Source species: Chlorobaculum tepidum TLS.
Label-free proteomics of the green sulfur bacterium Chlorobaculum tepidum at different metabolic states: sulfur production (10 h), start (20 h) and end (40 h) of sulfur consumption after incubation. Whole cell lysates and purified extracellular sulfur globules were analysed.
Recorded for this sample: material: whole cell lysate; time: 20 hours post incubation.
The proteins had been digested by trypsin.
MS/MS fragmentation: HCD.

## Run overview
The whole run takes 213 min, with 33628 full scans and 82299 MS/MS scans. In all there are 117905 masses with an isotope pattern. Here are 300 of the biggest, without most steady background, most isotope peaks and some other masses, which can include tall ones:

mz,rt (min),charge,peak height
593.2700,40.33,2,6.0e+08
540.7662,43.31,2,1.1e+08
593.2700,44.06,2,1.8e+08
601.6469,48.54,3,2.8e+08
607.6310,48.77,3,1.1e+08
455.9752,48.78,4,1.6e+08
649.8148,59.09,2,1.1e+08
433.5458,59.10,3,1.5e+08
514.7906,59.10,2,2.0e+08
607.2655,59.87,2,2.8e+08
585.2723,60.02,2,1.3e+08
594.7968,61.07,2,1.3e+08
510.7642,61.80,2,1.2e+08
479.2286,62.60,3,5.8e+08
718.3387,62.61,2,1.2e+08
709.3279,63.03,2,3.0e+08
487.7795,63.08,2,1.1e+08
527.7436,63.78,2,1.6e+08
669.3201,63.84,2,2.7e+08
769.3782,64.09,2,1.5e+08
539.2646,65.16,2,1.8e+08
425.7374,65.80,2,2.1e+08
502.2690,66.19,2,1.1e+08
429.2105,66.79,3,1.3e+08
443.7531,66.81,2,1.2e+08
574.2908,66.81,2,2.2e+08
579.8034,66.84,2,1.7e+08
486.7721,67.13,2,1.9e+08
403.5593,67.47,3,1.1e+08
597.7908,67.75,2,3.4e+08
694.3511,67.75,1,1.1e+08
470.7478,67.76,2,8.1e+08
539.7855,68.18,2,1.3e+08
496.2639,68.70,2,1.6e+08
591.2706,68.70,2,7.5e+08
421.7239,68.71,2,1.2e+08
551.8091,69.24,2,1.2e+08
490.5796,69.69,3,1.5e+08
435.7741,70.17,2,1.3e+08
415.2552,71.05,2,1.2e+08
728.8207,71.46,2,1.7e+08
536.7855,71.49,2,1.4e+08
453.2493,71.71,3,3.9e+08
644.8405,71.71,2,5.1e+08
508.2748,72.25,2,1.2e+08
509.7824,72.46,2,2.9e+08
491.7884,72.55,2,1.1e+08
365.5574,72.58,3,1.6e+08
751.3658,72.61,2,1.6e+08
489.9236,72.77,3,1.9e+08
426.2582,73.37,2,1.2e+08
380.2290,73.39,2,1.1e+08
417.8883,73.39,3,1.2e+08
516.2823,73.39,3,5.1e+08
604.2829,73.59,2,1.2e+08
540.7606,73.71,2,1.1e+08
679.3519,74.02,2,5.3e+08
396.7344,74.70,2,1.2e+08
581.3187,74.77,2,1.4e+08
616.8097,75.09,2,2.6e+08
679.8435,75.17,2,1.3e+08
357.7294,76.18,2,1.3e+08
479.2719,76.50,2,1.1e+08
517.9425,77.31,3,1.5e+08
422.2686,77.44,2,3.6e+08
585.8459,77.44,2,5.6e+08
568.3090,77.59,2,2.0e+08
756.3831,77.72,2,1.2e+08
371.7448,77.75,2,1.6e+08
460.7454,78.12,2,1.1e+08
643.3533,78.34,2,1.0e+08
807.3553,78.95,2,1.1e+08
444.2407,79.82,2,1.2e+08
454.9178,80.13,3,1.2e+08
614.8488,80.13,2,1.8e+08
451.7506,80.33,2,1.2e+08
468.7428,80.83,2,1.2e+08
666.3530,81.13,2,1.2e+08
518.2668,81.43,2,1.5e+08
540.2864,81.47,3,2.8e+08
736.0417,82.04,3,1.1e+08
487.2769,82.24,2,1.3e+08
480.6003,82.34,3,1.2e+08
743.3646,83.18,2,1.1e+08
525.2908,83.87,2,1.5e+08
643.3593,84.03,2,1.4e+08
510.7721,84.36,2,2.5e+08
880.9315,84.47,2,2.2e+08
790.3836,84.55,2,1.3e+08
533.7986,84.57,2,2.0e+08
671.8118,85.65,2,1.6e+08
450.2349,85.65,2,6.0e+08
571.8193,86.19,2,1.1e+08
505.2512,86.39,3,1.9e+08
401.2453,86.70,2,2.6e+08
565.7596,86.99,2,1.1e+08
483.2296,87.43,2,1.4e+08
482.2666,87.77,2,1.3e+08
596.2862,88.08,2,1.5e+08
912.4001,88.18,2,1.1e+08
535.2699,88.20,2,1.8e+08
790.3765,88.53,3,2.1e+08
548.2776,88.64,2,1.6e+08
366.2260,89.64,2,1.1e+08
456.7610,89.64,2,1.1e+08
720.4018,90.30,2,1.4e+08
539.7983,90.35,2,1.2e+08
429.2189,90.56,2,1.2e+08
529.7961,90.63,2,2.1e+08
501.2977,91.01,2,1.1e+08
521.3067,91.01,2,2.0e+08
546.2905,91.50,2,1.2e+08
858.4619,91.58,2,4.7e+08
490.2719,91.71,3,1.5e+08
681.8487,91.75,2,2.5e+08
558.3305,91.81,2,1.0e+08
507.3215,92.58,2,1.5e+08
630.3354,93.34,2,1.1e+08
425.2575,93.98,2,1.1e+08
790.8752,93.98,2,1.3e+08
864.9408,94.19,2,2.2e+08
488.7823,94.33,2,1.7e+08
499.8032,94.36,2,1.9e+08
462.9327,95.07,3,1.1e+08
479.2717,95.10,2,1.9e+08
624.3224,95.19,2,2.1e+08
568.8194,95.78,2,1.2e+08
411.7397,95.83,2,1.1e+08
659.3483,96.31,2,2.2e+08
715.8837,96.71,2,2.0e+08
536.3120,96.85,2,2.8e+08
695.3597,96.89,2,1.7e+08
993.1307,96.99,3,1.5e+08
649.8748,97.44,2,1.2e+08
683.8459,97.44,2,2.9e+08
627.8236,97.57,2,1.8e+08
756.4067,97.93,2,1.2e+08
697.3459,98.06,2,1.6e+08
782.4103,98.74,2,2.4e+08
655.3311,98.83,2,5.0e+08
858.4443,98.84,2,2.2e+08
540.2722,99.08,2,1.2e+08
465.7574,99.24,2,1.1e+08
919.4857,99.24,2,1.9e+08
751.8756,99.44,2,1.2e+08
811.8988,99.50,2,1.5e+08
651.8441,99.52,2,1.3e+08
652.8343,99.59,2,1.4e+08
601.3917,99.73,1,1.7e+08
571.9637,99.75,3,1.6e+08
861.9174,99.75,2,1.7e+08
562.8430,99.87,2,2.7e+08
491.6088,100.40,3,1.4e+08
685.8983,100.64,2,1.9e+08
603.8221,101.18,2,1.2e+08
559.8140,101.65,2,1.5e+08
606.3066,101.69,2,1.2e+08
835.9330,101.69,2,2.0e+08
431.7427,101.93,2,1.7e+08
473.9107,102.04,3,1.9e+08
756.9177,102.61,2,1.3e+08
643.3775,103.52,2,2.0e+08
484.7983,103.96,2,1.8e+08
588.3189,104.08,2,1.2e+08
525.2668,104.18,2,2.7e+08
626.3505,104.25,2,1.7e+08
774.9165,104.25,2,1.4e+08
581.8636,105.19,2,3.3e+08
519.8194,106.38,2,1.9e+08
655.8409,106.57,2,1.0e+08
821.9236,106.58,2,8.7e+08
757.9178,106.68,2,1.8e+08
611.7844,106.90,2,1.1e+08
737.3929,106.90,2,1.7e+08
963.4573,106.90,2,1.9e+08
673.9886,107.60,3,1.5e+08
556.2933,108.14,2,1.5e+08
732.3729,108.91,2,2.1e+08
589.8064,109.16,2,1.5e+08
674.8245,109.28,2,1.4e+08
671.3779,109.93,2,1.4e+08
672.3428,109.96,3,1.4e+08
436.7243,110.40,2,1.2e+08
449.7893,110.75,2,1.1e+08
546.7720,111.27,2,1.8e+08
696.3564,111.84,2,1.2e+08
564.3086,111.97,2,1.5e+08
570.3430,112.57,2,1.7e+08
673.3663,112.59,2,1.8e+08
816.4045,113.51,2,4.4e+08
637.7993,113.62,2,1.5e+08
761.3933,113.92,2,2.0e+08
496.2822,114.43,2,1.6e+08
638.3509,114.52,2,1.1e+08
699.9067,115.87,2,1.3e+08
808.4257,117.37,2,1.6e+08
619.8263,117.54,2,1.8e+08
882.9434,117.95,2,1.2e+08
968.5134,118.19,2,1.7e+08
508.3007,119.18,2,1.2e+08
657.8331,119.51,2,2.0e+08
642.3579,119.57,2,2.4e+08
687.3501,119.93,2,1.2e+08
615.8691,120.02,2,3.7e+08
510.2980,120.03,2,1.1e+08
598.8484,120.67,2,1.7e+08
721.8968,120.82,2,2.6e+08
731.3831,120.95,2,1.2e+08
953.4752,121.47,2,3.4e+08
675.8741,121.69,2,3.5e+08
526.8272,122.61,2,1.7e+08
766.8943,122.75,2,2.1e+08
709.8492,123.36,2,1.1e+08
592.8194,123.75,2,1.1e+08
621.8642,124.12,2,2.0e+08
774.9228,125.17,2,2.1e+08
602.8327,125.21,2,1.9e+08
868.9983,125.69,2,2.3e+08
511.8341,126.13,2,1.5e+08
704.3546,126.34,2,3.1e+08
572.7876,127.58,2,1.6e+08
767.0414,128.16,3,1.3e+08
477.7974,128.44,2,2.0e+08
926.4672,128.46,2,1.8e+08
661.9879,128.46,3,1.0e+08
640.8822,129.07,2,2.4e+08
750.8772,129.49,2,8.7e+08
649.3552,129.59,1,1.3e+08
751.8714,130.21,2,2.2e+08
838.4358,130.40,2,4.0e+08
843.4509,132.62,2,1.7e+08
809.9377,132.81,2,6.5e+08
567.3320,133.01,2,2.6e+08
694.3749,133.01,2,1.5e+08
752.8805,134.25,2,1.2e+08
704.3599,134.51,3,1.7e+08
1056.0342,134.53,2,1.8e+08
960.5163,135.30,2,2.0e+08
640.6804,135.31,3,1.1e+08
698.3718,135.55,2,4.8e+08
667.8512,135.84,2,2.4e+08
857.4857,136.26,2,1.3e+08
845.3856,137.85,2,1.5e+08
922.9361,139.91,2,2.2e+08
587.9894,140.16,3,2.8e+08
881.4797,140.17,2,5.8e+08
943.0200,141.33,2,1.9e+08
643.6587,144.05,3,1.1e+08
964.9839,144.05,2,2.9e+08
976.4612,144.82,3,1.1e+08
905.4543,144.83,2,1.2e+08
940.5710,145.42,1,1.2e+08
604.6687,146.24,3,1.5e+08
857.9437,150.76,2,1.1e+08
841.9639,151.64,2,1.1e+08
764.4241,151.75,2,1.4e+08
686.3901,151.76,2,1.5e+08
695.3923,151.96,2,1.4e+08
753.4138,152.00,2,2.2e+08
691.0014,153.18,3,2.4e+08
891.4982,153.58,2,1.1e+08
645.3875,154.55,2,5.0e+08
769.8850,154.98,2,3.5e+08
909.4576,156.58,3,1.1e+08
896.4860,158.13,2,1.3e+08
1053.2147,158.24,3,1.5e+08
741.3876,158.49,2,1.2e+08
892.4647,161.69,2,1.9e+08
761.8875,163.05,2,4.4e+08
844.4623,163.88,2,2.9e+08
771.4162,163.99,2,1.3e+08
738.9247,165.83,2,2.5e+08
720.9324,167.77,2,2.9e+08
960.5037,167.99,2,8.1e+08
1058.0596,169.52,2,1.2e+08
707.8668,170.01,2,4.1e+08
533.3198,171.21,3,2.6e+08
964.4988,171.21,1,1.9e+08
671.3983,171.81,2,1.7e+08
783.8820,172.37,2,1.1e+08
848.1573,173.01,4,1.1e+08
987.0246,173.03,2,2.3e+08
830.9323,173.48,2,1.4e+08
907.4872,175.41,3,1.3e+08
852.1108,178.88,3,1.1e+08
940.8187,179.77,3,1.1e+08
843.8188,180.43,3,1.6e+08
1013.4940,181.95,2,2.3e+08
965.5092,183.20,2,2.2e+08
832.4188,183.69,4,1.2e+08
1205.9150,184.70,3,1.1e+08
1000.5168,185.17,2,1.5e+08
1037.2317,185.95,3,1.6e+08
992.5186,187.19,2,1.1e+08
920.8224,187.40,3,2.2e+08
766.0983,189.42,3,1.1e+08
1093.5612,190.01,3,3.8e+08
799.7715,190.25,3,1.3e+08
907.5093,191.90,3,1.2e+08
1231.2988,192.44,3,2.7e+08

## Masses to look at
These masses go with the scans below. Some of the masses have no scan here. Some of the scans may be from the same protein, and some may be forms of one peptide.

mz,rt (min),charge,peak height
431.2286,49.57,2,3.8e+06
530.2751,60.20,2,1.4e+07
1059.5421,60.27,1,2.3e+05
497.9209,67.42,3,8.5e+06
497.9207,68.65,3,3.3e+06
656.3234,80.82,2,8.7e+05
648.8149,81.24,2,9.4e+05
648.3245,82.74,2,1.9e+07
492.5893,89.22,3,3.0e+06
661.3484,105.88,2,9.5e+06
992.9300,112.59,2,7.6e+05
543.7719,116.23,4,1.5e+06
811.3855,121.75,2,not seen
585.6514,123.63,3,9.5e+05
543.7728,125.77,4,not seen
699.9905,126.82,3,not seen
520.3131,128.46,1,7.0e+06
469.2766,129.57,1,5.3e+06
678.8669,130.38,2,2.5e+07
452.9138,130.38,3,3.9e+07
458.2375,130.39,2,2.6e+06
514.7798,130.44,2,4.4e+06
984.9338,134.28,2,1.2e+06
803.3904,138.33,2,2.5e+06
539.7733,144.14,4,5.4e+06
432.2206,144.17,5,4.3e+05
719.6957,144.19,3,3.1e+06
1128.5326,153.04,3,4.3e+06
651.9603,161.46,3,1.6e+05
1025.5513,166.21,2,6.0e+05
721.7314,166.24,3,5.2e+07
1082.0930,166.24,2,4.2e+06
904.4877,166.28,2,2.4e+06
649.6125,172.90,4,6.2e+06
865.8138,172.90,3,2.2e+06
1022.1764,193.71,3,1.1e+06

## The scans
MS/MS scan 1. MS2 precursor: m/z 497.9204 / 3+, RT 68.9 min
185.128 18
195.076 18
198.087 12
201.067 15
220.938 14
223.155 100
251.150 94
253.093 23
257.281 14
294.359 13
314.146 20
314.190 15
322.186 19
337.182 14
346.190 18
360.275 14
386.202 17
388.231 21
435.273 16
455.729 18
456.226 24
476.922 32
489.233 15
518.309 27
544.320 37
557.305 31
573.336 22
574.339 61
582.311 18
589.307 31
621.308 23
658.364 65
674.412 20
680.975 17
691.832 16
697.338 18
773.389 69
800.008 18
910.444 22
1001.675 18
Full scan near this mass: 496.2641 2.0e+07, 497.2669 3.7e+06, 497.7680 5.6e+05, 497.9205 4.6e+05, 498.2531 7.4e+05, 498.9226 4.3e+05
ID: HLALM[Oxidation]HDNGVVNR
Probability: 0.99
Source protein: Transcriptional regulator, ArsR family (CT0646, Q8KEP0)
Peak annotations:
mz,ion
185.128,internal LA
223.155,a2
251.150,b2
253.093,internal HD
322.186,b3
388.231,y3
435.273,b4
455.729,y8++
518.309,b5-CH4SO
544.320,y5
582.311,b5
589.307,y11-CH4SO++
621.308,y11++
658.364,y6
773.389,y7
910.444,y8

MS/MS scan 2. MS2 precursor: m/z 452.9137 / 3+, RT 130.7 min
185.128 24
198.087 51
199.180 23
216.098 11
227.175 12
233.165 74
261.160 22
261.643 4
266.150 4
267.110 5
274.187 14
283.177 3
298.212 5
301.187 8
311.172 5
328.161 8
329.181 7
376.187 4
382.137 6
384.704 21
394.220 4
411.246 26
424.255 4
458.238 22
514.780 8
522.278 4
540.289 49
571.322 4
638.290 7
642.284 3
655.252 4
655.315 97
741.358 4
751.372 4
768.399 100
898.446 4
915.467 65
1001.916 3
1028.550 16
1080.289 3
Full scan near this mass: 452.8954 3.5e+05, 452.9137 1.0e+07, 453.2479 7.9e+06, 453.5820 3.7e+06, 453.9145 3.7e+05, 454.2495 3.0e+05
ID: GSALLFLDEHVR
Probability: 0.99
Source protein: Branched-chain-amino-acid aminotransferase (ilvE, Q8KC21)
Peak annotations:
mz,ion
185.128,internal AL
198.087,b3-H2O
199.180,internal LL-CO
216.098,b3
227.175,internal LL
233.165,internal LF-CO
261.160,internal LF
261.643,y4-H2O++
267.110,internal EH
274.187,y2
298.212,internal ALL
301.187,a4
311.172,b4-H2O
328.161,y5++
329.181,b4
376.187,y6-NH3++
382.137,internal DEH
384.704,y6++
394.220,y3-NH3
411.246,y3
424.255,b5-H2O
458.238,y7++
514.780,y8++
522.278,y4-H2O
540.289,y4
571.322,y9++
638.290,y5-NH3
655.315,y5
751.372,y6-NH3
768.399,y6
898.446,y7-NH3
915.467,y7
1028.550,y8

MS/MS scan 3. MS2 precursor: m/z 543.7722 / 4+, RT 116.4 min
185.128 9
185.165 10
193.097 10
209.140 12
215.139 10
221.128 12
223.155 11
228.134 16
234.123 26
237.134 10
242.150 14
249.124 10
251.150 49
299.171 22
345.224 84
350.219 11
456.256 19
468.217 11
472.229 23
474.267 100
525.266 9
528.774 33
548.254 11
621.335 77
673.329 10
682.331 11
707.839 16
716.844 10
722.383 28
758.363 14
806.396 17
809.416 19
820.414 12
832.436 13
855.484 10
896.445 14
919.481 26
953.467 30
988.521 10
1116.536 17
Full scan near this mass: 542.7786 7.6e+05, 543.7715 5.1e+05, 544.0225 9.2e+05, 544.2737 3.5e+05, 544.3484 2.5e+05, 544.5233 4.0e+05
ID: IHVM[Oxidation]SHVVHYGSSTFEGIR
Probability: 0.99
Source protein: Branched-chain-amino-acid aminotransferase (ilvE, Q8KC21)
Peak annotations:
mz,ion
209.140,internal HV-CO
221.128,internal TF-CO
223.155,a2
237.134,internal HV
249.124,internal TF
251.150,b2
345.224,y3
350.219,b3
456.256,y4-H2O
474.267,y4
528.774,b9++
621.335,y5
673.329,b12-H2O++
682.331,b12++
716.844,b13-H2O++
722.383,y6
809.416,y7
820.414,b7
855.484,b8-CH4SO
896.445,y8
919.481,b8
953.467,y9
1116.536,y10

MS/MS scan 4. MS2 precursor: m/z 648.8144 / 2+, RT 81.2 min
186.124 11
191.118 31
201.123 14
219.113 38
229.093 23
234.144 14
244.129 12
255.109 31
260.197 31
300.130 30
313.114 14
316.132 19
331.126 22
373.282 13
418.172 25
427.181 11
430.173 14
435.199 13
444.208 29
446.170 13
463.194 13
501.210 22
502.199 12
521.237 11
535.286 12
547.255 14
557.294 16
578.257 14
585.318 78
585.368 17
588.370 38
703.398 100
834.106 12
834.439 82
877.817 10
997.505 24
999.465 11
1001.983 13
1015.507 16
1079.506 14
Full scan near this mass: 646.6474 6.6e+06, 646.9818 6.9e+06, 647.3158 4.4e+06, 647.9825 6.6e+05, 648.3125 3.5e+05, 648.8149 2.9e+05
ID: AGGNYMN[Deamidated]SQLIK
Probability: 0.98
Source protein: Branched-chain-amino-acid aminotransferase (ilvE, Q8KC21)
Peak annotations:
mz,ion
229.093,internal GGN
260.197,y2
300.130,b4
313.114,internal N[Deamidated]SQ-H2O
331.126,internal N[Deamidated]SQ
373.282,y3
435.199,a5
444.208,internal N[Deamidated]SQL
446.170,b5-NH3
463.194,b5
588.370,y5
703.398,y6
834.439,y7
997.505,y8

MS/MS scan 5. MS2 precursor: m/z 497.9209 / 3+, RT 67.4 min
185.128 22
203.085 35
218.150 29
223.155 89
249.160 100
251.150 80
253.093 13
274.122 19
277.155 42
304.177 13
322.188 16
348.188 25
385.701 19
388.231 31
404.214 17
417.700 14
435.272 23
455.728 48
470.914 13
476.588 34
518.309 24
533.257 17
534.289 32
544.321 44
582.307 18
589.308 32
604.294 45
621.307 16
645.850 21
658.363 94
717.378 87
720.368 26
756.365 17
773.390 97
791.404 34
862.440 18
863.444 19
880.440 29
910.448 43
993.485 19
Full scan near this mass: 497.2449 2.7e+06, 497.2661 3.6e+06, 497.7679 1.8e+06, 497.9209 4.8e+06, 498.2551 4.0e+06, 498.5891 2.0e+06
The same precursor as scan 1, but 2 min earlier. Shared peaks include scan 1's b5, y3, y5, y6, y7, y8, y8++ and y11++.
ID: HLALM[Oxidation]HDNGVVNR
Probability: 0.99
Source protein: Transcriptional regulator, ArsR family (CT0646, Q8KEP0)
Peak annotations:
mz,ion
185.128,internal LA
223.155,a2
251.150,b2
253.093,internal HD
304.177,b3-H2O
322.188,b3
388.231,y3
417.700,b7++
435.272,b4
455.728,y8++
476.588,p-CH4SO+++
518.309,b5-CH4SO
544.321,y5
582.307,b5
589.308,y11-CH4SO++
621.307,y11++
658.363,y6
756.365,y7-NH3
773.390,y7
910.448,y8
993.485,y9-CH4SO
Further peaks fit a co-eluting peptide: MAAWSVNSK (2+), giving b2 203.085, b3 274.122, y3 348.188, y5 534.289, y6 720.368, y7 791.404, y8 862.440

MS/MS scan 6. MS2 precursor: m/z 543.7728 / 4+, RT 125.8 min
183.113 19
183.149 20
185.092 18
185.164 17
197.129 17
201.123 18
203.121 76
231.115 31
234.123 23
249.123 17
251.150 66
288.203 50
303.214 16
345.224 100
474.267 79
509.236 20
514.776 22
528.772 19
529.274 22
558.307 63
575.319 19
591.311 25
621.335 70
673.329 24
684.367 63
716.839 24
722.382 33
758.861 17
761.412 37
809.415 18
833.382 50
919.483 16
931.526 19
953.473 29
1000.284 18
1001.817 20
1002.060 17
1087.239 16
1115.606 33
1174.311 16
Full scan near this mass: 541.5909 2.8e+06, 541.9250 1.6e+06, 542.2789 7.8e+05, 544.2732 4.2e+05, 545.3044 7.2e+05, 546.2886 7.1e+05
Same precursor as scan 3, but 9 min later. Recurring here: that scan's b8, b9++, y3, y4, y5, y6, y7 and y9.
ID: IHVM[Oxidation]SHVVHYGSSTFEGIR
Probability: 0.99
Source protein: Branched-chain-amino-acid aminotransferase (ilvE, Q8KC21)
Peak annotations:
mz,ion
231.115,internal TF-H2O
249.123,internal TF
251.150,b2
288.203,y2
345.224,y3
474.267,y4
528.772,b9++
529.274,b9++ iso1
621.335,y5
673.329,b12-H2O++
716.839,b13-H2O++
722.382,y6
809.415,y7
919.483,b8
953.473,y9

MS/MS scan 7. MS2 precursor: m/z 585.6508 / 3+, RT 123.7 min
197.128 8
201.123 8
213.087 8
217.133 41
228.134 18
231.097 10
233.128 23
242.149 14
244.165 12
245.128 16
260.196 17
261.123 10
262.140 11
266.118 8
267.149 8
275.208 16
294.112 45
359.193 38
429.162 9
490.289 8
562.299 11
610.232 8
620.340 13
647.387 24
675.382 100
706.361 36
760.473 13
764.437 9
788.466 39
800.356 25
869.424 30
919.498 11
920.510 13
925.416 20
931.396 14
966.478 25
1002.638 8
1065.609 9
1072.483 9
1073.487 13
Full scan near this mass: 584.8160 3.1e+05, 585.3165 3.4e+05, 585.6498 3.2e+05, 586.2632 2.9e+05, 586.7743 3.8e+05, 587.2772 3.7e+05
ID: IYRIEIPYSETEIK at M+1
Probability: 0.99
Source protein: Branched-chain-amino-acid aminotransferase (ilvE, Q8KC21)
Peak annotations:
mz,ion
217.133,b3++
260.196,y2
490.289,y4
562.299,internal YRIE
647.387,a5
675.382,b5
706.361,y6
760.473,a6
788.466,b6
869.424,y7
966.478,y8

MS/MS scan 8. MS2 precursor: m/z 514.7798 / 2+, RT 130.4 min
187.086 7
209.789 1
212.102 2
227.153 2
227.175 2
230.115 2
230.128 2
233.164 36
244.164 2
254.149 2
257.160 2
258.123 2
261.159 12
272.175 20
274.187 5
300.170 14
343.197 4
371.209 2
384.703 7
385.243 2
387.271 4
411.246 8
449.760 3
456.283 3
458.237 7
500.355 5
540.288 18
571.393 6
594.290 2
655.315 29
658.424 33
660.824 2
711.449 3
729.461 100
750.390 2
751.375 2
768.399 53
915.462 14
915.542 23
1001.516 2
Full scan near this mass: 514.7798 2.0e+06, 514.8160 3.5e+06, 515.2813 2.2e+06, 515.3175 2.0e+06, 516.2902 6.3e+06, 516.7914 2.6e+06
Compared with scan 2, this peptide measures about 328.17 Da lighter. Shared peaks include that scan's y2, y3, y4, y5, y6, y6++, y7 and y7++.
ID: LFLDEHVR
Probability: 0.99
Source protein: Branched-chain-amino-acid aminotransferase (ilvE, Q8KC21)
Peak annotations:
mz,ion
233.164,a2
257.160,y2-NH3
261.159,b2
274.187,y2
384.703,y6++
411.246,y3
458.237,y7++
540.288,y4
655.315,y5
750.390,y6-H2O
751.375,y6-NH3
768.399,y6
915.462,y7

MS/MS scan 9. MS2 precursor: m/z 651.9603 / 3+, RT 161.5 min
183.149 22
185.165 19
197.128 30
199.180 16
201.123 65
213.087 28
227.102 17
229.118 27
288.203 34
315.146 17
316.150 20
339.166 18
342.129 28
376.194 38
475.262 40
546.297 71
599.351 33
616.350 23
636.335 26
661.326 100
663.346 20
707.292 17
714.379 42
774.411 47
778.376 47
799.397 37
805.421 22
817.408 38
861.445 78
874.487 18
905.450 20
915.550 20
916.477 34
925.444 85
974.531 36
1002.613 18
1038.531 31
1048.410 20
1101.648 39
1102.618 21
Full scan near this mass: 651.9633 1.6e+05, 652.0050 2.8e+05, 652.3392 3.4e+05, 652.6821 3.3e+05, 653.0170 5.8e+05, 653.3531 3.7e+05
ID: WQFNMPDEMLDAVSNR at M+1
Probability: 0.99
Source protein: Transcriptional regulator, ArsR family (CT0646, Q8KEP0)
Peak annotations:
mz,ion
315.146,b2
342.129,internal PDE
376.194,y3
475.262,y4
546.297,y5
661.326,y6
707.292,b5
774.411,y7
905.450,y8
1048.410,b8

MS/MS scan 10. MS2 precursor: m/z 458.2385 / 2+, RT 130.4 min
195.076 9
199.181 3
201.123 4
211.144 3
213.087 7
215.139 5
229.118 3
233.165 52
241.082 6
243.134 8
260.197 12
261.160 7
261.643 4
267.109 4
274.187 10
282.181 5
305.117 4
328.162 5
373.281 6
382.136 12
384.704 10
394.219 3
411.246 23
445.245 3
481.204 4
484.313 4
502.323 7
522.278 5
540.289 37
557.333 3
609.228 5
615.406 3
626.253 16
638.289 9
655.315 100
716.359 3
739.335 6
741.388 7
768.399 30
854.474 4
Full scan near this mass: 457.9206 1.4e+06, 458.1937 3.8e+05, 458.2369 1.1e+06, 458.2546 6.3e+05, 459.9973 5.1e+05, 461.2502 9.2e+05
Against scan 8, this peptide measures about 113.08 Da lighter. The peaks in common include that scan's y2, y3, y4, y5, y6 and y6++.
ID: FLDEHVR
Probability: 0.99
Source protein: Branched-chain-amino-acid aminotransferase (ilvE, Q8KC21)
Peak annotations:
mz,ion
201.123,internal LD-CO
229.118,internal LD
233.165,a2
261.160,b2
261.643,y4-H2O++
267.109,internal EH
274.187,y2
328.162,y5++
382.136,internal DEH
384.704,y6++
394.219,y3-NH3
411.246,y3
481.204,internal DEHV
522.278,y4-H2O
540.289,y4
638.289,y5-NH3
655.315,y5
768.399,y6

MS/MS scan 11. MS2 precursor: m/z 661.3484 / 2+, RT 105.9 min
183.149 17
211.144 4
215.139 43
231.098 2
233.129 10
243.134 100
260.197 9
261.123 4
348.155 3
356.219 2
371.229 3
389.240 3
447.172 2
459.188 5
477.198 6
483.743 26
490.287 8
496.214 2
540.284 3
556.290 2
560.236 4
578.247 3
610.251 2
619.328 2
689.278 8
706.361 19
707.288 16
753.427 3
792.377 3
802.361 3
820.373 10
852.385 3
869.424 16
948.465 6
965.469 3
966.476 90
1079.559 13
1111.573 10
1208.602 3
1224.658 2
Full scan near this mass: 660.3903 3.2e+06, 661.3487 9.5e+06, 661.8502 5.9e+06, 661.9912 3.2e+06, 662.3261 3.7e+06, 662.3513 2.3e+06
ID: IEIPYSETEIK
Probability: 0.99
Source protein: Branched-chain-amino-acid aminotransferase (ilvE, Q8KC21)
Peak annotations:
mz,ion
183.149,internal IP-CO
211.144,internal IP
215.139,a2
231.098,internal ET
233.129,internal PY-CO
243.134,b2
260.197,y2
261.123,internal PY
348.155,internal PYS
356.219,b3
371.229,y3-H2O
389.240,y3
447.172,internal SETE
477.198,internal PYSE
483.743,y8++
490.287,y4
540.284,y9++
578.247,internal PYSET
619.328,y5
706.361,y6
707.288,internal PYSETE
869.424,y7
948.465,y8-H2O
966.476,y8
1079.559,y9
1208.602,y10

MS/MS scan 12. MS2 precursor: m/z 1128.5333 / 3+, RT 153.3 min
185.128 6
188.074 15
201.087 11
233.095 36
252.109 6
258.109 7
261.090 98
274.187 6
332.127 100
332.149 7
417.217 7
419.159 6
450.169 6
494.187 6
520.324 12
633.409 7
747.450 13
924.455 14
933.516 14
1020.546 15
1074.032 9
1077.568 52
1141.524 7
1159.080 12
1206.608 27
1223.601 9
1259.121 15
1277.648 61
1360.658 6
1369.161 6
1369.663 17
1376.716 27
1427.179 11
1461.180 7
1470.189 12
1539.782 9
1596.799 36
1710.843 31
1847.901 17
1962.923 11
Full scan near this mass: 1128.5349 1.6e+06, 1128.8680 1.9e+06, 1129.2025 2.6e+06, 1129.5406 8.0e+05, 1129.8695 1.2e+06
ID: MEALSDGYAEGLALDHNGYVAEGSGENIFVVR
Probability: 0.99
Source protein: Branched-chain-amino-acid aminotransferase (ilvE, Q8KC21)
Peak annotations:
mz,ion
185.128,internal AL
201.087,internal EA
233.095,a2
252.109,internal HN
258.109,internal AEG
261.090,b2
274.187,y2
332.127,b3
520.324,y4
633.409,y5
747.450,y6
924.455,y17++
933.516,y8
1020.546,y9
1074.032,y20++
1077.568,y10
1159.080,y22++
1206.608,y11
1223.601,y23++
1259.121,y24++
1277.648,y12
1360.658,y26-NH3++
1369.161,y26++
1369.663,y26++ iso1
1376.716,y13
1461.180,y28-H2O++
1470.189,y28++
1539.782,y14
1596.799,y15
1710.843,y16
1847.901,y17
1962.923,y18

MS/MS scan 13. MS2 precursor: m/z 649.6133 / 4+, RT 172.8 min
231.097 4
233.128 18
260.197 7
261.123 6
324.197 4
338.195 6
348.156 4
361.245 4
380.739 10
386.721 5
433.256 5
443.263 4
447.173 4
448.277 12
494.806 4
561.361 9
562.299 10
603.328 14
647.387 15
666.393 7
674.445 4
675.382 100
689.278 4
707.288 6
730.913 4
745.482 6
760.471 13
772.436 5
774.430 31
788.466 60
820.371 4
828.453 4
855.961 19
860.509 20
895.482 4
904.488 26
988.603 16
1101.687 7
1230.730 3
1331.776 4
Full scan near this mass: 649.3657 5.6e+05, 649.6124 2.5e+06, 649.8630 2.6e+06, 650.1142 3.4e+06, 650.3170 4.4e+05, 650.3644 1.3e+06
ID: IYRIEIPYSETEIKDAIISTIK
Probability: 0.99
Source protein: Branched-chain-amino-acid aminotransferase (ilvE, Q8KC21)
Peak annotations:
mz,ion
231.097,internal ET
233.128,internal PY-CO
260.197,y2
261.123,internal PY
338.195,b5++
348.156,internal PYS
361.245,y3
433.256,b3
443.263,b7++
447.173,internal SETE
448.277,y4
494.806,y9++
561.361,y5
562.299,internal YRIE
603.328,y16+++
647.387,a5
666.393,y12++
674.445,y6
675.382,b5
707.288,internal PYSETE
730.913,y13++
745.482,y7
760.471,a6
774.430,y14++
788.466,b6
855.961,y15++
860.509,y8
895.482,y16-H2O++
904.488,y16++
988.603,y9
1101.687,y10
1230.730,y11
1331.776,y12

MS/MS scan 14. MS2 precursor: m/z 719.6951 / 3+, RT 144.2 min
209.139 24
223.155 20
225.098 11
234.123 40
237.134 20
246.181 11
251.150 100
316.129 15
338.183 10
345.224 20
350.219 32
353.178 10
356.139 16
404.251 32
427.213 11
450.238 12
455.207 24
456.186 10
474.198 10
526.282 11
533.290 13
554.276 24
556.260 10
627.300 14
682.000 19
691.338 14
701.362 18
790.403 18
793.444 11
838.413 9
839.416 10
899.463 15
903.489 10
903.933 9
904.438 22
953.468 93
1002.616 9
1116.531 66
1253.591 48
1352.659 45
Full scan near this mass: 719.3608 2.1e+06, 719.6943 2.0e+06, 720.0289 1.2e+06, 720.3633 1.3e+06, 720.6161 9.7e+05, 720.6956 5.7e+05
ID: IHVMSHVVHYGSSTFEGIR at M+1
Probability: 0.99
Source protein: Branched-chain-amino-acid aminotransferase (ilvE, Q8KC21)
Peak annotations:
mz,ion
209.139,internal HV-CO
223.155,a2
225.098,internal SH
237.134,internal HV
251.150,b2
345.224,y3
350.219,b3
353.178,b6++
356.139,internal MSH
455.207,internal HVMS
627.300,y11++
838.413,y15++
903.489,b8
903.933,y16++
904.438,y16++ iso1
953.468,y9
1116.531,y10
1253.591,y11
1352.659,y12

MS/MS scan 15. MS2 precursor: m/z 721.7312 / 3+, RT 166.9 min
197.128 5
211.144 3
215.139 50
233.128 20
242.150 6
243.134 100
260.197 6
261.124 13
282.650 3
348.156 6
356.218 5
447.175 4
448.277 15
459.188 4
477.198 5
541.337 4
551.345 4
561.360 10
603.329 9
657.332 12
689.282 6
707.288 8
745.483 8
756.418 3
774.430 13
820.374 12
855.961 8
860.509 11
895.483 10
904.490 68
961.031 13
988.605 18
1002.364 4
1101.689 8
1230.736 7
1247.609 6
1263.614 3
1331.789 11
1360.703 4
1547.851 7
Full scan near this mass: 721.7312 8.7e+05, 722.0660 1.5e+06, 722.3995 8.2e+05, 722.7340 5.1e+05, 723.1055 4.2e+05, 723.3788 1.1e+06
Against scan 13, the neutral mass is about 432.25 Da lighter. The peaks in common include that scan's y9, y10, y11, y12, y14++, y15++, y16++ and y16+++. Moved by the same mass: that scan's b5 to 243.134 (b2 here), b6 to 356.218 (b3 here).
ID: IEIPYSETEIKDAIISTIK
Probability: 0.99
Source protein: Branched-chain-amino-acid aminotransferase (ilvE, Q8KC21)
Peak annotations:
mz,ion
211.144,internal IP
215.139,a2
233.128,internal PY-CO
243.134,b2
260.197,y2
261.124,internal PY
348.156,internal PYS
356.218,b3
447.175,internal SETE
448.277,y4
477.198,internal PYSE
551.345,y10++
561.360,y5
603.329,y16+++
707.288,internal PYSETE
745.483,y7
774.430,y14++
855.961,y15++
860.509,y8
895.483,y16-H2O++
904.490,y16++
961.031,y17++
988.605,y9
1101.689,y10
1230.736,y11
1331.789,y12
1547.851,y14

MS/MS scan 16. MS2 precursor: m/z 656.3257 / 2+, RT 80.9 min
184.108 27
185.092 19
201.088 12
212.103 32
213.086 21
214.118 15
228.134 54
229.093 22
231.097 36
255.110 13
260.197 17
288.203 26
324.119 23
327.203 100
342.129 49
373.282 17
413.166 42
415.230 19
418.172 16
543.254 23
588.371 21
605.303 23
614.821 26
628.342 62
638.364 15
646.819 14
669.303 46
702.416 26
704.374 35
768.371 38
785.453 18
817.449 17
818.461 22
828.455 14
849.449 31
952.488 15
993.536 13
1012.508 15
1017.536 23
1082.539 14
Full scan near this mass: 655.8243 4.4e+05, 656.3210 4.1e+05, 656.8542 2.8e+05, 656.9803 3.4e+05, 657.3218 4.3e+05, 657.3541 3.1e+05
Against scan 4, the neutral mass is about 15.02 Da heavier. The peaks in common include that scan's y2, y3 and y5. Shifted by that mass: scan 4's y7 to 849.449, y8 to 1012.508.
ID: AGGNYM[Oxidation]NSQLIK
Probability: 0.90
Source protein: Branched-chain-amino-acid aminotransferase (ilvE, Q8KC21)
Peak annotations:
mz,ion
260.197,y2
373.282,y3
588.371,y5
702.416,y6
785.453,y7-CH4SO
849.449,y7
1012.508,y8

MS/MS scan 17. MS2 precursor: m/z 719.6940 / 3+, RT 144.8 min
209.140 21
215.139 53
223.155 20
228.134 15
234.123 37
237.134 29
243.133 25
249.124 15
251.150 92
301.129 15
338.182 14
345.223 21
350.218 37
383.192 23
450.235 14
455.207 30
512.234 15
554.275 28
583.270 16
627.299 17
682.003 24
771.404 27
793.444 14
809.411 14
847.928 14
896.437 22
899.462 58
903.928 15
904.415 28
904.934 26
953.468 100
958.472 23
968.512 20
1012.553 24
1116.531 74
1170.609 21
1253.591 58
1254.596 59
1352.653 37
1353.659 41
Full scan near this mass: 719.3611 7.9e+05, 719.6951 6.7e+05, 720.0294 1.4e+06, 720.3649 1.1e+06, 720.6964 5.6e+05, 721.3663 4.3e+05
ID: IHVMSHVVHYGSSTFEGIR at M+1
Probability: 0.99
Source protein: Branched-chain-amino-acid aminotransferase (ilvE, Q8KC21)
Peak annotations:
mz,ion
209.140,internal HV-CO
223.155,a2
237.134,internal HV
249.124,internal TF
251.150,b2
301.129,internal HY
345.223,y3
350.218,b3
455.207,internal HVMS
627.299,y11++
809.411,y7
896.437,y8
903.928,y16++
953.468,y9
1116.531,y10
1253.591,y11
1254.596,y11 iso1
1352.653,y12
1353.659,y12 iso1

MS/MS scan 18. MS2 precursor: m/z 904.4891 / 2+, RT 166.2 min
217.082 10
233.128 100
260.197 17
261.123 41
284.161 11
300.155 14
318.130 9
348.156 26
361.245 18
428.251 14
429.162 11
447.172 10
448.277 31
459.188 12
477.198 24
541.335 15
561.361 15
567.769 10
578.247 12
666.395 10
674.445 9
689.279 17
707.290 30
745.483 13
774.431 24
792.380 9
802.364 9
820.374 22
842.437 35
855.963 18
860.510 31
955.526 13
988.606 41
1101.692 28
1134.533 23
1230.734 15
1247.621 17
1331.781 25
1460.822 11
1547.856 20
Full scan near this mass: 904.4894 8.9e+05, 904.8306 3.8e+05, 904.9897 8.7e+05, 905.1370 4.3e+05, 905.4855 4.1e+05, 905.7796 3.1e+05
Compared with scan 15, the neutral mass is about 355.21 Da lighter. Recurring here: scan 15's y8, y9, y10, y11, y12, y14, y14++ and y15++.
ID: PYSETEIKDAIISTIK
Probability: 0.99
Source protein: Branched-chain-amino-acid aminotransferase (ilvE, Q8KC21)
Peak annotations:
mz,ion
217.082,internal SE
233.128,a2
260.197,y2
261.123,b2
300.155,internal DAI
318.130,internal SET
348.156,b3
361.245,y3
428.251,internal IKDA
447.172,internal SETE
448.277,y4
459.188,b4-H2O
477.198,b4
561.361,y5
567.769,b10++
578.247,b5
666.395,y12++
674.445,y6
689.279,b6-H2O
707.290,b6
745.483,y7
774.431,y14++
792.380,a7
802.364,b7-H2O
820.374,b7
855.963,y15++
860.510,y8
988.606,y9
1101.692,y10
1134.533,b10
1230.734,y11
1247.621,b11
1331.781,y12
1460.822,y13
1547.856,y14

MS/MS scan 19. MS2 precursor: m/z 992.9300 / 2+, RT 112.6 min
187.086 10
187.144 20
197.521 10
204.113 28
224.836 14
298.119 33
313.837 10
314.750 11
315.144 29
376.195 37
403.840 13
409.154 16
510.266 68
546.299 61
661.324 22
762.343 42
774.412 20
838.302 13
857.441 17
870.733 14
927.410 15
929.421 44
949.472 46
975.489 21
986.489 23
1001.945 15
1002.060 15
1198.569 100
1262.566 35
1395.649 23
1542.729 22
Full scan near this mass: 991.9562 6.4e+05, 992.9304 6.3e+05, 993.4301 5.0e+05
ID: WQFNM[Oxidation]PDEM[Oxidation]LDAVSNR
Probability: 0.90
Source protein: Transcriptional regulator, ArsR family (CT0646, Q8KEP0)
Peak annotations:
mz,ion
298.119,b2-NH3
315.144,b2
376.195,y3
409.154,internal FNM[Oxidation]
546.299,y5
661.324,y6
774.412,y7
986.489,y9-CH4SO
1198.569,y11-CH4SO
1262.566,y11

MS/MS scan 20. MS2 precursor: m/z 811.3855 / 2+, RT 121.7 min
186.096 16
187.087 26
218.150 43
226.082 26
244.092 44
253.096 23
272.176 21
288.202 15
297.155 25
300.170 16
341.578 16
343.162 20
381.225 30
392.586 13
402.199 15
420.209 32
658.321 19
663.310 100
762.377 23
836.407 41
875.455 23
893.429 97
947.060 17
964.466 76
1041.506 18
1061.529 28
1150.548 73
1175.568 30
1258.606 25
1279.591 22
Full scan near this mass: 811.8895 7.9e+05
ID: IWM[Oxidation]NGELVGWSDAK
Probability: 0.99
Source protein: Branched-chain-amino-acid aminotransferase (ilvE, Q8KC21)
Peak annotations:
mz,ion
218.150,y2
272.176,a2
300.170,b2
402.199,y4-H2O
420.209,y4
663.310,y6
762.377,y7
875.455,y8
1061.529,y10
1175.568,y11
1258.606,y12-CH4SO

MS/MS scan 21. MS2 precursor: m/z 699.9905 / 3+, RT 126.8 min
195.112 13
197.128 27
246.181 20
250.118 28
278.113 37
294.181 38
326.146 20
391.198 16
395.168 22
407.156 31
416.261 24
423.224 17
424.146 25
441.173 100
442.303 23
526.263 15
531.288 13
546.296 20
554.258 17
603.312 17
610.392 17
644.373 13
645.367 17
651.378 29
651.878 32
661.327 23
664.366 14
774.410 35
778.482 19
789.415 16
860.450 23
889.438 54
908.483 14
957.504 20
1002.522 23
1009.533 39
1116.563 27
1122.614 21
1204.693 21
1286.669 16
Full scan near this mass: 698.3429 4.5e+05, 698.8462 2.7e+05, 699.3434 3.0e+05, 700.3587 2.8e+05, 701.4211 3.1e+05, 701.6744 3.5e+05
ID: KWQFNMPDEM[Oxidation]LDAVSNR at M+1
Probability: 0.30
Next best: KWQFNM[Oxidation]PDEMLDAVSNR at M+1 (0.25)
The site of the modification is ambiguous.
Source protein: Transcriptional regulator, ArsR family (CT0646, Q8KEP0), if the peptide is right
Peak annotations (best match):
mz,ion
546.296,y5
661.327,y6
774.410,y7

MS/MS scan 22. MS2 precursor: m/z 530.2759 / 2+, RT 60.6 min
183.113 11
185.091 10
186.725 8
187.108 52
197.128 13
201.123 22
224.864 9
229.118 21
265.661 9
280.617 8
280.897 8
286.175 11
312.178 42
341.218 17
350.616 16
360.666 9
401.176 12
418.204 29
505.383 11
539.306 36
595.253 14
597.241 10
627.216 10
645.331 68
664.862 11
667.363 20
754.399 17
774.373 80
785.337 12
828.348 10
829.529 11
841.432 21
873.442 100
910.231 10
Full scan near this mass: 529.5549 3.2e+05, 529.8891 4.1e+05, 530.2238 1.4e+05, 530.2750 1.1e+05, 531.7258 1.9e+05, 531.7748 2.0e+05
ID: SVVENLQDR
Probability: 0.99
Source protein: Transcriptional regulator, ArsR family (CT0646, Q8KEP0)
Peak annotations:
mz,ion
187.108,b2
201.123,internal VE-CO
229.118,internal VE
286.175,b3
401.176,y3-NH3
418.204,y3
645.331,y5
774.373,y6
873.442,y7

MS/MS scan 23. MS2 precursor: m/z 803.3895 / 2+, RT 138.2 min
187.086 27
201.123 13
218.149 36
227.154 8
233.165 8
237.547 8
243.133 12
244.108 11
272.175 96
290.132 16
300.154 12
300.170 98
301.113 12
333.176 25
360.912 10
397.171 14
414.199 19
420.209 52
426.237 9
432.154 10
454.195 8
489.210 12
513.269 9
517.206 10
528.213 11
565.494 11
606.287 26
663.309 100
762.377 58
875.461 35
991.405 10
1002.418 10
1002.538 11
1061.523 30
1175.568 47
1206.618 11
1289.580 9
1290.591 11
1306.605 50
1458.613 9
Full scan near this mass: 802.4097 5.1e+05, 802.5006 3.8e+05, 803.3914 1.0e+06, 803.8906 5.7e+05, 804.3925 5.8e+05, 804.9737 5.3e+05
Compared with scan 20, this peptide measures about 15.99 Da lighter. Shared peaks include that scan's b2, y2, y4, y6, y7, y8, y10 and y11.
ID: IWMNGELVGWSDAK
Probability: 0.99
Source protein: Branched-chain-amino-acid aminotransferase (ilvE, Q8KC21)
Peak annotations:
mz,ion
201.123,y2-NH3
218.149,y2
243.133,internal EL
244.108,internal GW
272.175,a2
300.154,internal GEL
300.170,b2
301.113,internal NGE
333.176,y3
414.199,internal NGEL
420.209,y4
432.154,internal MNGE
606.287,y5
663.309,y6
762.377,y7
875.461,y8
1061.523,y10
1175.568,y11
1289.580,y12-NH3
1290.591,y12-NH3 iso1
1306.605,y12

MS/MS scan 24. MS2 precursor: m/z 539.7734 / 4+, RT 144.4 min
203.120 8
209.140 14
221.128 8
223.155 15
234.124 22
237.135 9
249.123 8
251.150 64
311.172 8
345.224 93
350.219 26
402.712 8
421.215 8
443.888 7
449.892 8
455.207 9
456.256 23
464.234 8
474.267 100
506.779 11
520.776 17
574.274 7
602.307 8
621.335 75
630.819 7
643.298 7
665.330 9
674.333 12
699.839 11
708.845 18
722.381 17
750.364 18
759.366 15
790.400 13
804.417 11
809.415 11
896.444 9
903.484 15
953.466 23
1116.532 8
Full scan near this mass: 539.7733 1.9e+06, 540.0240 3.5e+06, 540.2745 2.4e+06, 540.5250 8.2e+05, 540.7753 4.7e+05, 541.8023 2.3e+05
Relative to scan 3, the neutral mass is about 16.00 Da lighter. Shared peaks include that scan's y3, y4, y5, y6, y7, y8, y9 and y10. Shifted by that mass, divided by the ion's charge: scan 3's b7 to 804.417, b8 to 903.484, b9++ to 520.776, b12++ to 674.333.
ID: IHVMSHVVHYGSSTFEGIR
Probability: 0.99
Source protein: Branched-chain-amino-acid aminotransferase (ilvE, Q8KC21)
Peak annotations:
mz,ion
209.140,internal HV-CO
221.128,internal TF-CO
223.155,a2
237.135,internal HV
249.123,internal TF
251.150,b2
311.172,y5++
345.224,y3
350.219,b3
402.712,b7++
449.892,b12+++
455.207,internal HVMS
456.256,y4-H2O
474.267,y4
520.776,b9++
602.307,b10++
621.335,y5
630.819,b11++
665.330,b12-H2O++
674.333,b12++
708.845,b13-H2O++
722.381,y6
759.366,b14-H2O++
804.417,b7
809.415,y7
896.444,y8
903.484,b8
953.466,y9
1116.532,y10

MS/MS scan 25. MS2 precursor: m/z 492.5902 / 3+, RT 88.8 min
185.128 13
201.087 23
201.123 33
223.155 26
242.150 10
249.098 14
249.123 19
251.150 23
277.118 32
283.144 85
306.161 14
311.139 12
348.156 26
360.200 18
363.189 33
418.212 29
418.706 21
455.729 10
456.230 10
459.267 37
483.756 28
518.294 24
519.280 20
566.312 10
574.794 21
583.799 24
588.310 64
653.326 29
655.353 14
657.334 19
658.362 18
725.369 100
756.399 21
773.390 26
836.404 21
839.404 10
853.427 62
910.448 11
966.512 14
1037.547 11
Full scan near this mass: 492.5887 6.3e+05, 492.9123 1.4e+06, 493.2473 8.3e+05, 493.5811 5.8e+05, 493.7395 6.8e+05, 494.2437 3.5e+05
Compared with scan 1, the neutral mass is about 15.99 Da lighter. Recurring here: that scan's b2, y6, y7, y8 and y8++. Shifted by that mass: that scan's b5 to 566.312.
ID: HLALMHDNGVVNR
Probability: 0.90
Source protein: Transcriptional regulator, ArsR family (CT0646, Q8KEP0)
Peak annotations:
mz,ion
223.155,a2
251.150,b2
455.729,y8++
456.230,y8++ iso1
566.312,b5
658.362,y6
773.390,y7
910.448,y8
Further peaks fit a co-eluting peptide: YFEAIQHEVNAR (3+), giving b2 311.139, y3 360.200, y4 459.267, y5 588.310, y6 725.369, y7 853.427, y8 966.512, y9 1037.547

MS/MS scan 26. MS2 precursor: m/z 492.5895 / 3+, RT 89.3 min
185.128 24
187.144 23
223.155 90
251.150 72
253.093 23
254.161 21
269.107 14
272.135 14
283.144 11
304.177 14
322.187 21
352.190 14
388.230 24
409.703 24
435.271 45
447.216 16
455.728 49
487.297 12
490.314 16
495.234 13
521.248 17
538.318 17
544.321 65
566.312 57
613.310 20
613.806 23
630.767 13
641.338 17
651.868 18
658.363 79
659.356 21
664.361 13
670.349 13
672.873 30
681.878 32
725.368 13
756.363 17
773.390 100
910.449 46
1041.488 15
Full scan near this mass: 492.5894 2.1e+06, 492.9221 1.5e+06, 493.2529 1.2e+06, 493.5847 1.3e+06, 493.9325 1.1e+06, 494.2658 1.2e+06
The same precursor as scan 25. The peaks in common include scan 25's b2, b5, y6, y7, y8 and y8++.
ID: HLALMHDNGVVNR
Probability: 0.99
Source protein: Transcriptional regulator, ArsR family (CT0646, Q8KEP0)
Peak annotations:
mz,ion
185.128,internal LA
223.155,a2
251.150,b2
253.093,internal HD
269.107,internal MH
272.135,y2-NH3
304.177,b3-H2O
322.187,b3
352.190,b6++
388.230,y3
409.703,b7++
435.271,b4
447.216,y8-NH3++
455.728,y8++
487.297,y4
495.234,b9++
521.248,y9++
538.318,a5
544.321,y5
566.312,b5
613.310,y11++
613.806,y11++ iso1
641.338,y6-NH3
658.363,y6
756.363,y7-NH3
773.390,y7
910.449,y8
1041.488,y9

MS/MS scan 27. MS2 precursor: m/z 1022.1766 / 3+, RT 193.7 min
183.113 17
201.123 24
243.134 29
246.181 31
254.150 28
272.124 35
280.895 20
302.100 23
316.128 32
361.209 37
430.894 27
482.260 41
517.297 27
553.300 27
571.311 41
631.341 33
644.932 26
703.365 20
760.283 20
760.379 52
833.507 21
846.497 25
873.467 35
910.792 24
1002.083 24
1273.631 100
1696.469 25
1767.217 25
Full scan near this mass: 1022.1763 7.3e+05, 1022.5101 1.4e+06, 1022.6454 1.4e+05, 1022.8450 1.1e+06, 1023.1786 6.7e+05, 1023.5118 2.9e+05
ID: ASIEVAIATWEWGTYLGEDVLENGVDVK
Probability: 0.90
Source protein: Branched-chain-amino-acid aminotransferase (ilvE, Q8KC21)
Peak annotations:
mz,ion
183.113,internal SI-H2O
201.123,internal SI
243.134,internal IE
246.181,y2
254.150,b3-H2O
272.124,internal GVD
302.100,internal GED
316.128,internal WE
361.209,y3
482.260,b5-H2O
517.297,y5
553.300,b6-H2O
571.311,b6
631.341,y6
760.379,y7
873.467,y8
1273.631,y12

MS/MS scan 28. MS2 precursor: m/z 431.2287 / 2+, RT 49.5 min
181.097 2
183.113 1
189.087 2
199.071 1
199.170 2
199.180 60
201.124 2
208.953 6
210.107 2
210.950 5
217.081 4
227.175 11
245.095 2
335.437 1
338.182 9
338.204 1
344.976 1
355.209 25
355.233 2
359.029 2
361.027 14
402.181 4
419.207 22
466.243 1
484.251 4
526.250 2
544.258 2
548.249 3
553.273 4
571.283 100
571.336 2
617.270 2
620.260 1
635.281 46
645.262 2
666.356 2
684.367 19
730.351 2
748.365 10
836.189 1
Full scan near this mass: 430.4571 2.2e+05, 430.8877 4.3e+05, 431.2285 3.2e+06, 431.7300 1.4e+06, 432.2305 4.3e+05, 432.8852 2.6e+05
ID: LLSEPM[Oxidation]R
Probability: 0.99
Source protein: Transcriptional regulator, ArsR family (CT0646, Q8KEP0)
Peak annotations:
mz,ion
183.113,internal LS-H2O
189.087,internal SE-CO
199.071,internal SE-H2O
199.180,a2
201.124,internal LS
217.081,internal SE
227.175,b2
245.095,internal PM[Oxidation]
355.209,y3-CH4SO
402.181,y3-NH3
419.207,y3
484.251,y4-CH4SO
548.249,y4
571.283,y5-CH4SO
617.270,y5-H2O
635.281,y5
684.367,y6-CH4SO
730.351,y6-H2O
748.365,y6

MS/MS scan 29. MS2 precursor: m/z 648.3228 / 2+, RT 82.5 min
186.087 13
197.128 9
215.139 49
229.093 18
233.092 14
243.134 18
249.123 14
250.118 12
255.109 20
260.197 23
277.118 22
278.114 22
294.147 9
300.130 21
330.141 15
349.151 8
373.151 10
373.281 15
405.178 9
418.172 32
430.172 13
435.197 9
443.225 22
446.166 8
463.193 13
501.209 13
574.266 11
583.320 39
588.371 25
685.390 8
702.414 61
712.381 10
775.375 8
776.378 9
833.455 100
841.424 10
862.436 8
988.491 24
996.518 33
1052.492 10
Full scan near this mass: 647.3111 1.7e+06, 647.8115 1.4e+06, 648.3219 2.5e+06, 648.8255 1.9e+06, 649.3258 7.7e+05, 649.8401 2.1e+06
Against scan 4, this peptide measures about 0.98 Da lighter. Shared peaks include that scan's b4, b5, y2, y3 and y5. Moved by the same mass: that scan's y6 to 702.414, y7 to 833.455, y8 to 996.518.
ID: AGGNYMNSQLIK
Probability: 0.99
Source protein: Branched-chain-amino-acid aminotransferase (ilvE, Q8KC21)
Peak annotations:
mz,ion
186.087,b3
229.093,internal GGN
250.118,internal NY-CO
260.197,y2
278.114,internal NY
300.130,b4
330.141,internal NSQ
373.281,y3
435.197,a5
443.225,internal NSQL
446.166,b5-NH3
463.193,b5
588.371,y5
685.390,y6-NH3
702.414,y6
833.455,y7
996.518,y8

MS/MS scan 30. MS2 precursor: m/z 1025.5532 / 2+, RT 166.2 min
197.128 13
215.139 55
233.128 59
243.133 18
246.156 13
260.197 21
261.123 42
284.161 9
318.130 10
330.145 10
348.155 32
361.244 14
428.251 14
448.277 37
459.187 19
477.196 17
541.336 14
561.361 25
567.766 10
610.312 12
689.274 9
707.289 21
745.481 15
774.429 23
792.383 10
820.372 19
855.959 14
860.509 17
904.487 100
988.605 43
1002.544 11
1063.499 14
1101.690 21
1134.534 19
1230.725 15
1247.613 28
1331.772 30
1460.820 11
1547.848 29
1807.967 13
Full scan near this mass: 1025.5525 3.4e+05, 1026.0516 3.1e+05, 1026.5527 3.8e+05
Compared with scan 15, the neutral mass is about 113.08 Da lighter. The two peak together, so the shorter may have broken off the longer in the ion source. Recurring here: scan 15's y9, y10, y11, y12, y14, y14++, y15++ and y16++. Shifted by that mass: that scan's b3 to 243.133 (b2 here).
ID: EIPYSETEIKDAIISTIK
Probability: 0.99
Source protein: Branched-chain-amino-acid aminotransferase (ilvE, Q8KC21)
Peak annotations:
mz,ion
215.139,a2
233.128,internal PY-CO
243.133,b2
260.197,y2
261.123,internal PY
318.130,internal SET
330.145,internal PYS-H2O
348.155,internal PYS
361.244,y3
428.251,internal IKDA
448.277,y4
477.196,internal PYSE
561.361,y5
707.289,internal PYSETE
745.481,y7
774.429,y14++
820.372,b7
855.959,y15++
860.509,y8
904.487,y16++
988.605,y9
1101.690,y10
1230.725,y11
1331.772,y12
1460.820,y13
1547.848,y14
1807.967,y16

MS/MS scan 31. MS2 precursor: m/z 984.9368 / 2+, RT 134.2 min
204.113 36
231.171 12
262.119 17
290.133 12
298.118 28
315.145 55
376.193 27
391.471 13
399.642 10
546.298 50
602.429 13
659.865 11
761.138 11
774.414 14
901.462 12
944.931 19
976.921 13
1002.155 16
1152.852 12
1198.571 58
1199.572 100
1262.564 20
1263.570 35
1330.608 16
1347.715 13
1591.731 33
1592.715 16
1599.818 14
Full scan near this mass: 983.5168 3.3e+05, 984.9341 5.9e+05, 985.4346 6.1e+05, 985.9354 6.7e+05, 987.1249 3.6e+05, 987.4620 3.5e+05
Relative to scan 19, the neutral mass is about 15.99 Da lighter. Recurring here: that scan's b2, y3, y5, y7 and y11.
ID: WQFNMPDEM[Oxidation]LDAVSNR
Probability: 0.85
Source protein: Transcriptional regulator, ArsR family (CT0646, Q8KEP0)
Peak annotations:
mz,ion
298.118,b2-NH3
315.145,b2
376.193,y3
546.298,y5
774.414,y7
1198.571,y11-CH4SO
1262.564,y11

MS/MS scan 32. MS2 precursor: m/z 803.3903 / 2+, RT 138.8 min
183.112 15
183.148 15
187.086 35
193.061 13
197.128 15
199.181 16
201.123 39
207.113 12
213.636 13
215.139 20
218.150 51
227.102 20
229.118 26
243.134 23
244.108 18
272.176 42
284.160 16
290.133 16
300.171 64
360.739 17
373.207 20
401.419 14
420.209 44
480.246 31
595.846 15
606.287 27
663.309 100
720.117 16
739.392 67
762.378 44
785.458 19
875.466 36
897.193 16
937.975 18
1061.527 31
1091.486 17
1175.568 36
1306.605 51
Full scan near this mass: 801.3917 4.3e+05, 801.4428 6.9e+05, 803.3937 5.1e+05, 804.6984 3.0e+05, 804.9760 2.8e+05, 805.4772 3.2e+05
The same precursor as scan 23. Recurring here: that scan's y4, y5, y6, y7, y8, y10, y11 and y12.
ID: IWMNGELVGWSDAK
Probability: 0.99
Source protein: Branched-chain-amino-acid aminotransferase (ilvE, Q8KC21)
Peak annotations:
mz,ion
201.123,y2-NH3
215.139,internal EL-CO
218.150,y2
243.134,internal EL
244.108,internal GW
272.176,a2
300.171,b2
420.209,y4
606.287,y5
663.309,y6
762.378,y7
875.466,y8
1061.527,y10
1175.568,y11
1306.605,y12

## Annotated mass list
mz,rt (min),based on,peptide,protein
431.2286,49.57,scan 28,LLSEPM[Oxidation]R,"Transcriptional regulator, ArsR family (Q8KEP0)"
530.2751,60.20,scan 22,SVVENLQDR,"Transcriptional regulator, ArsR family (Q8KEP0)"
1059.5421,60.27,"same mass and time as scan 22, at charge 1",SVVENLQDR,"Transcriptional regulator, ArsR family (Q8KEP0)"
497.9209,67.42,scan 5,HLALM[Oxidation]HDNGVVNR,"Transcriptional regulator, ArsR family (Q8KEP0)"
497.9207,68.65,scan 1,HLALM[Oxidation]HDNGVVNR,"Transcriptional regulator, ArsR family (Q8KEP0)"
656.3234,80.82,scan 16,AGGNYM[Oxidation]NSQLIK,ilvE
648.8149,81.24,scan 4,AGGNYMN[Deamidated]SQLIK,ilvE
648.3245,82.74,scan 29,AGGNYMNSQLIK,ilvE
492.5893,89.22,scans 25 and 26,HLALMHDNGVVNR,"Transcriptional regulator, ArsR family (Q8KEP0)"
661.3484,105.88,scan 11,IEIPYSETEIK,ilvE
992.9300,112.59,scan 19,WQFNM[Oxidation]PDEM[Oxidation]LDAVSNR,"Transcriptional regulator, ArsR family (Q8KEP0)"
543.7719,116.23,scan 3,IHVM[Oxidation]SHVVHYGSSTFEGIR,ilvE
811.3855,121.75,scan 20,IWM[Oxidation]NGELVGWSDAK,ilvE
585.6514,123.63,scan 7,IYRIEIPYSETEIK at M+1,ilvE
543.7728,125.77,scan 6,IHVM[Oxidation]SHVVHYGSSTFEGIR,ilvE
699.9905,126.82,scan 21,KWQFNMPDEM[Oxidation]LDAVSNR at M+1 (only a guess),"Transcriptional regulator, ArsR family (Q8KEP0), if the peptide is right"
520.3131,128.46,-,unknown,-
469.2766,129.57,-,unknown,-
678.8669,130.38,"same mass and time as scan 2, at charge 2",GSALLFLDEHVR,ilvE
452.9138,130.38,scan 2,GSALLFLDEHVR,ilvE
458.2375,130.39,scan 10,FLDEHVR,ilvE
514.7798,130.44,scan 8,LFLDEHVR,ilvE
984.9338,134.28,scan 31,WQFNMPDEM[Oxidation]LDAVSNR,"Transcriptional regulator, ArsR family (Q8KEP0)"
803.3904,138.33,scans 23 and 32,IWMNGELVGWSDAK,ilvE
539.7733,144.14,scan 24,IHVMSHVVHYGSSTFEGIR,ilvE
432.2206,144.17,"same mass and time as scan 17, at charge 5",IHVMSHVVHYGSSTFEGIR at M+1,ilvE
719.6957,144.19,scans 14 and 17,IHVMSHVVHYGSSTFEGIR at M+1,ilvE
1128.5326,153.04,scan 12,MEALSDGYAEGLALDHNGYVAEGSGENIFVVR,ilvE
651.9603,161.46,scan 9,WQFNMPDEMLDAVSNR at M+1,"Transcriptional regulator, ArsR family (Q8KEP0)"
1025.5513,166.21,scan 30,EIPYSETEIKDAIISTIK,ilvE
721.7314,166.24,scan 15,IEIPYSETEIKDAIISTIK,ilvE
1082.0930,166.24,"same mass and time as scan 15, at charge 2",IEIPYSETEIKDAIISTIK,ilvE
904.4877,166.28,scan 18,PYSETEIKDAIISTIK,ilvE
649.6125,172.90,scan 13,IYRIEIPYSETEIKDAIISTIK,ilvE
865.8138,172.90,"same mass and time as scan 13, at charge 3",IYRIEIPYSETEIKDAIISTIK,ilvE
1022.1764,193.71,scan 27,ASIEVAIATWEWGTYLGEDVLENGVDVK,ilvE

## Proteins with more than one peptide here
- Scans 1, 5, 9, 19, 22, 25, 26, 28 and 31: 4 peptides of Transcriptional regulator, ArsR family (CT0646, Q8KEP0). These scans cover residues 15-30, 33-39, 70-82 and 108-116 of its 129 residues. Scan 21 may belong here too.
- Scans 2, 3, 4, 6, 7, 8, 10, 11, 12, 13, 14, 15, 16, 17, 18, 20, 23, 24, 27, 29, 30 and 32: 14 peptides of Branched-chain-amino-acid aminotransferase (ilvE, Q8KC21). These scans cover residues 7-39, 46-57, 65-86, 113-140 and 158-201 of its 303 residues.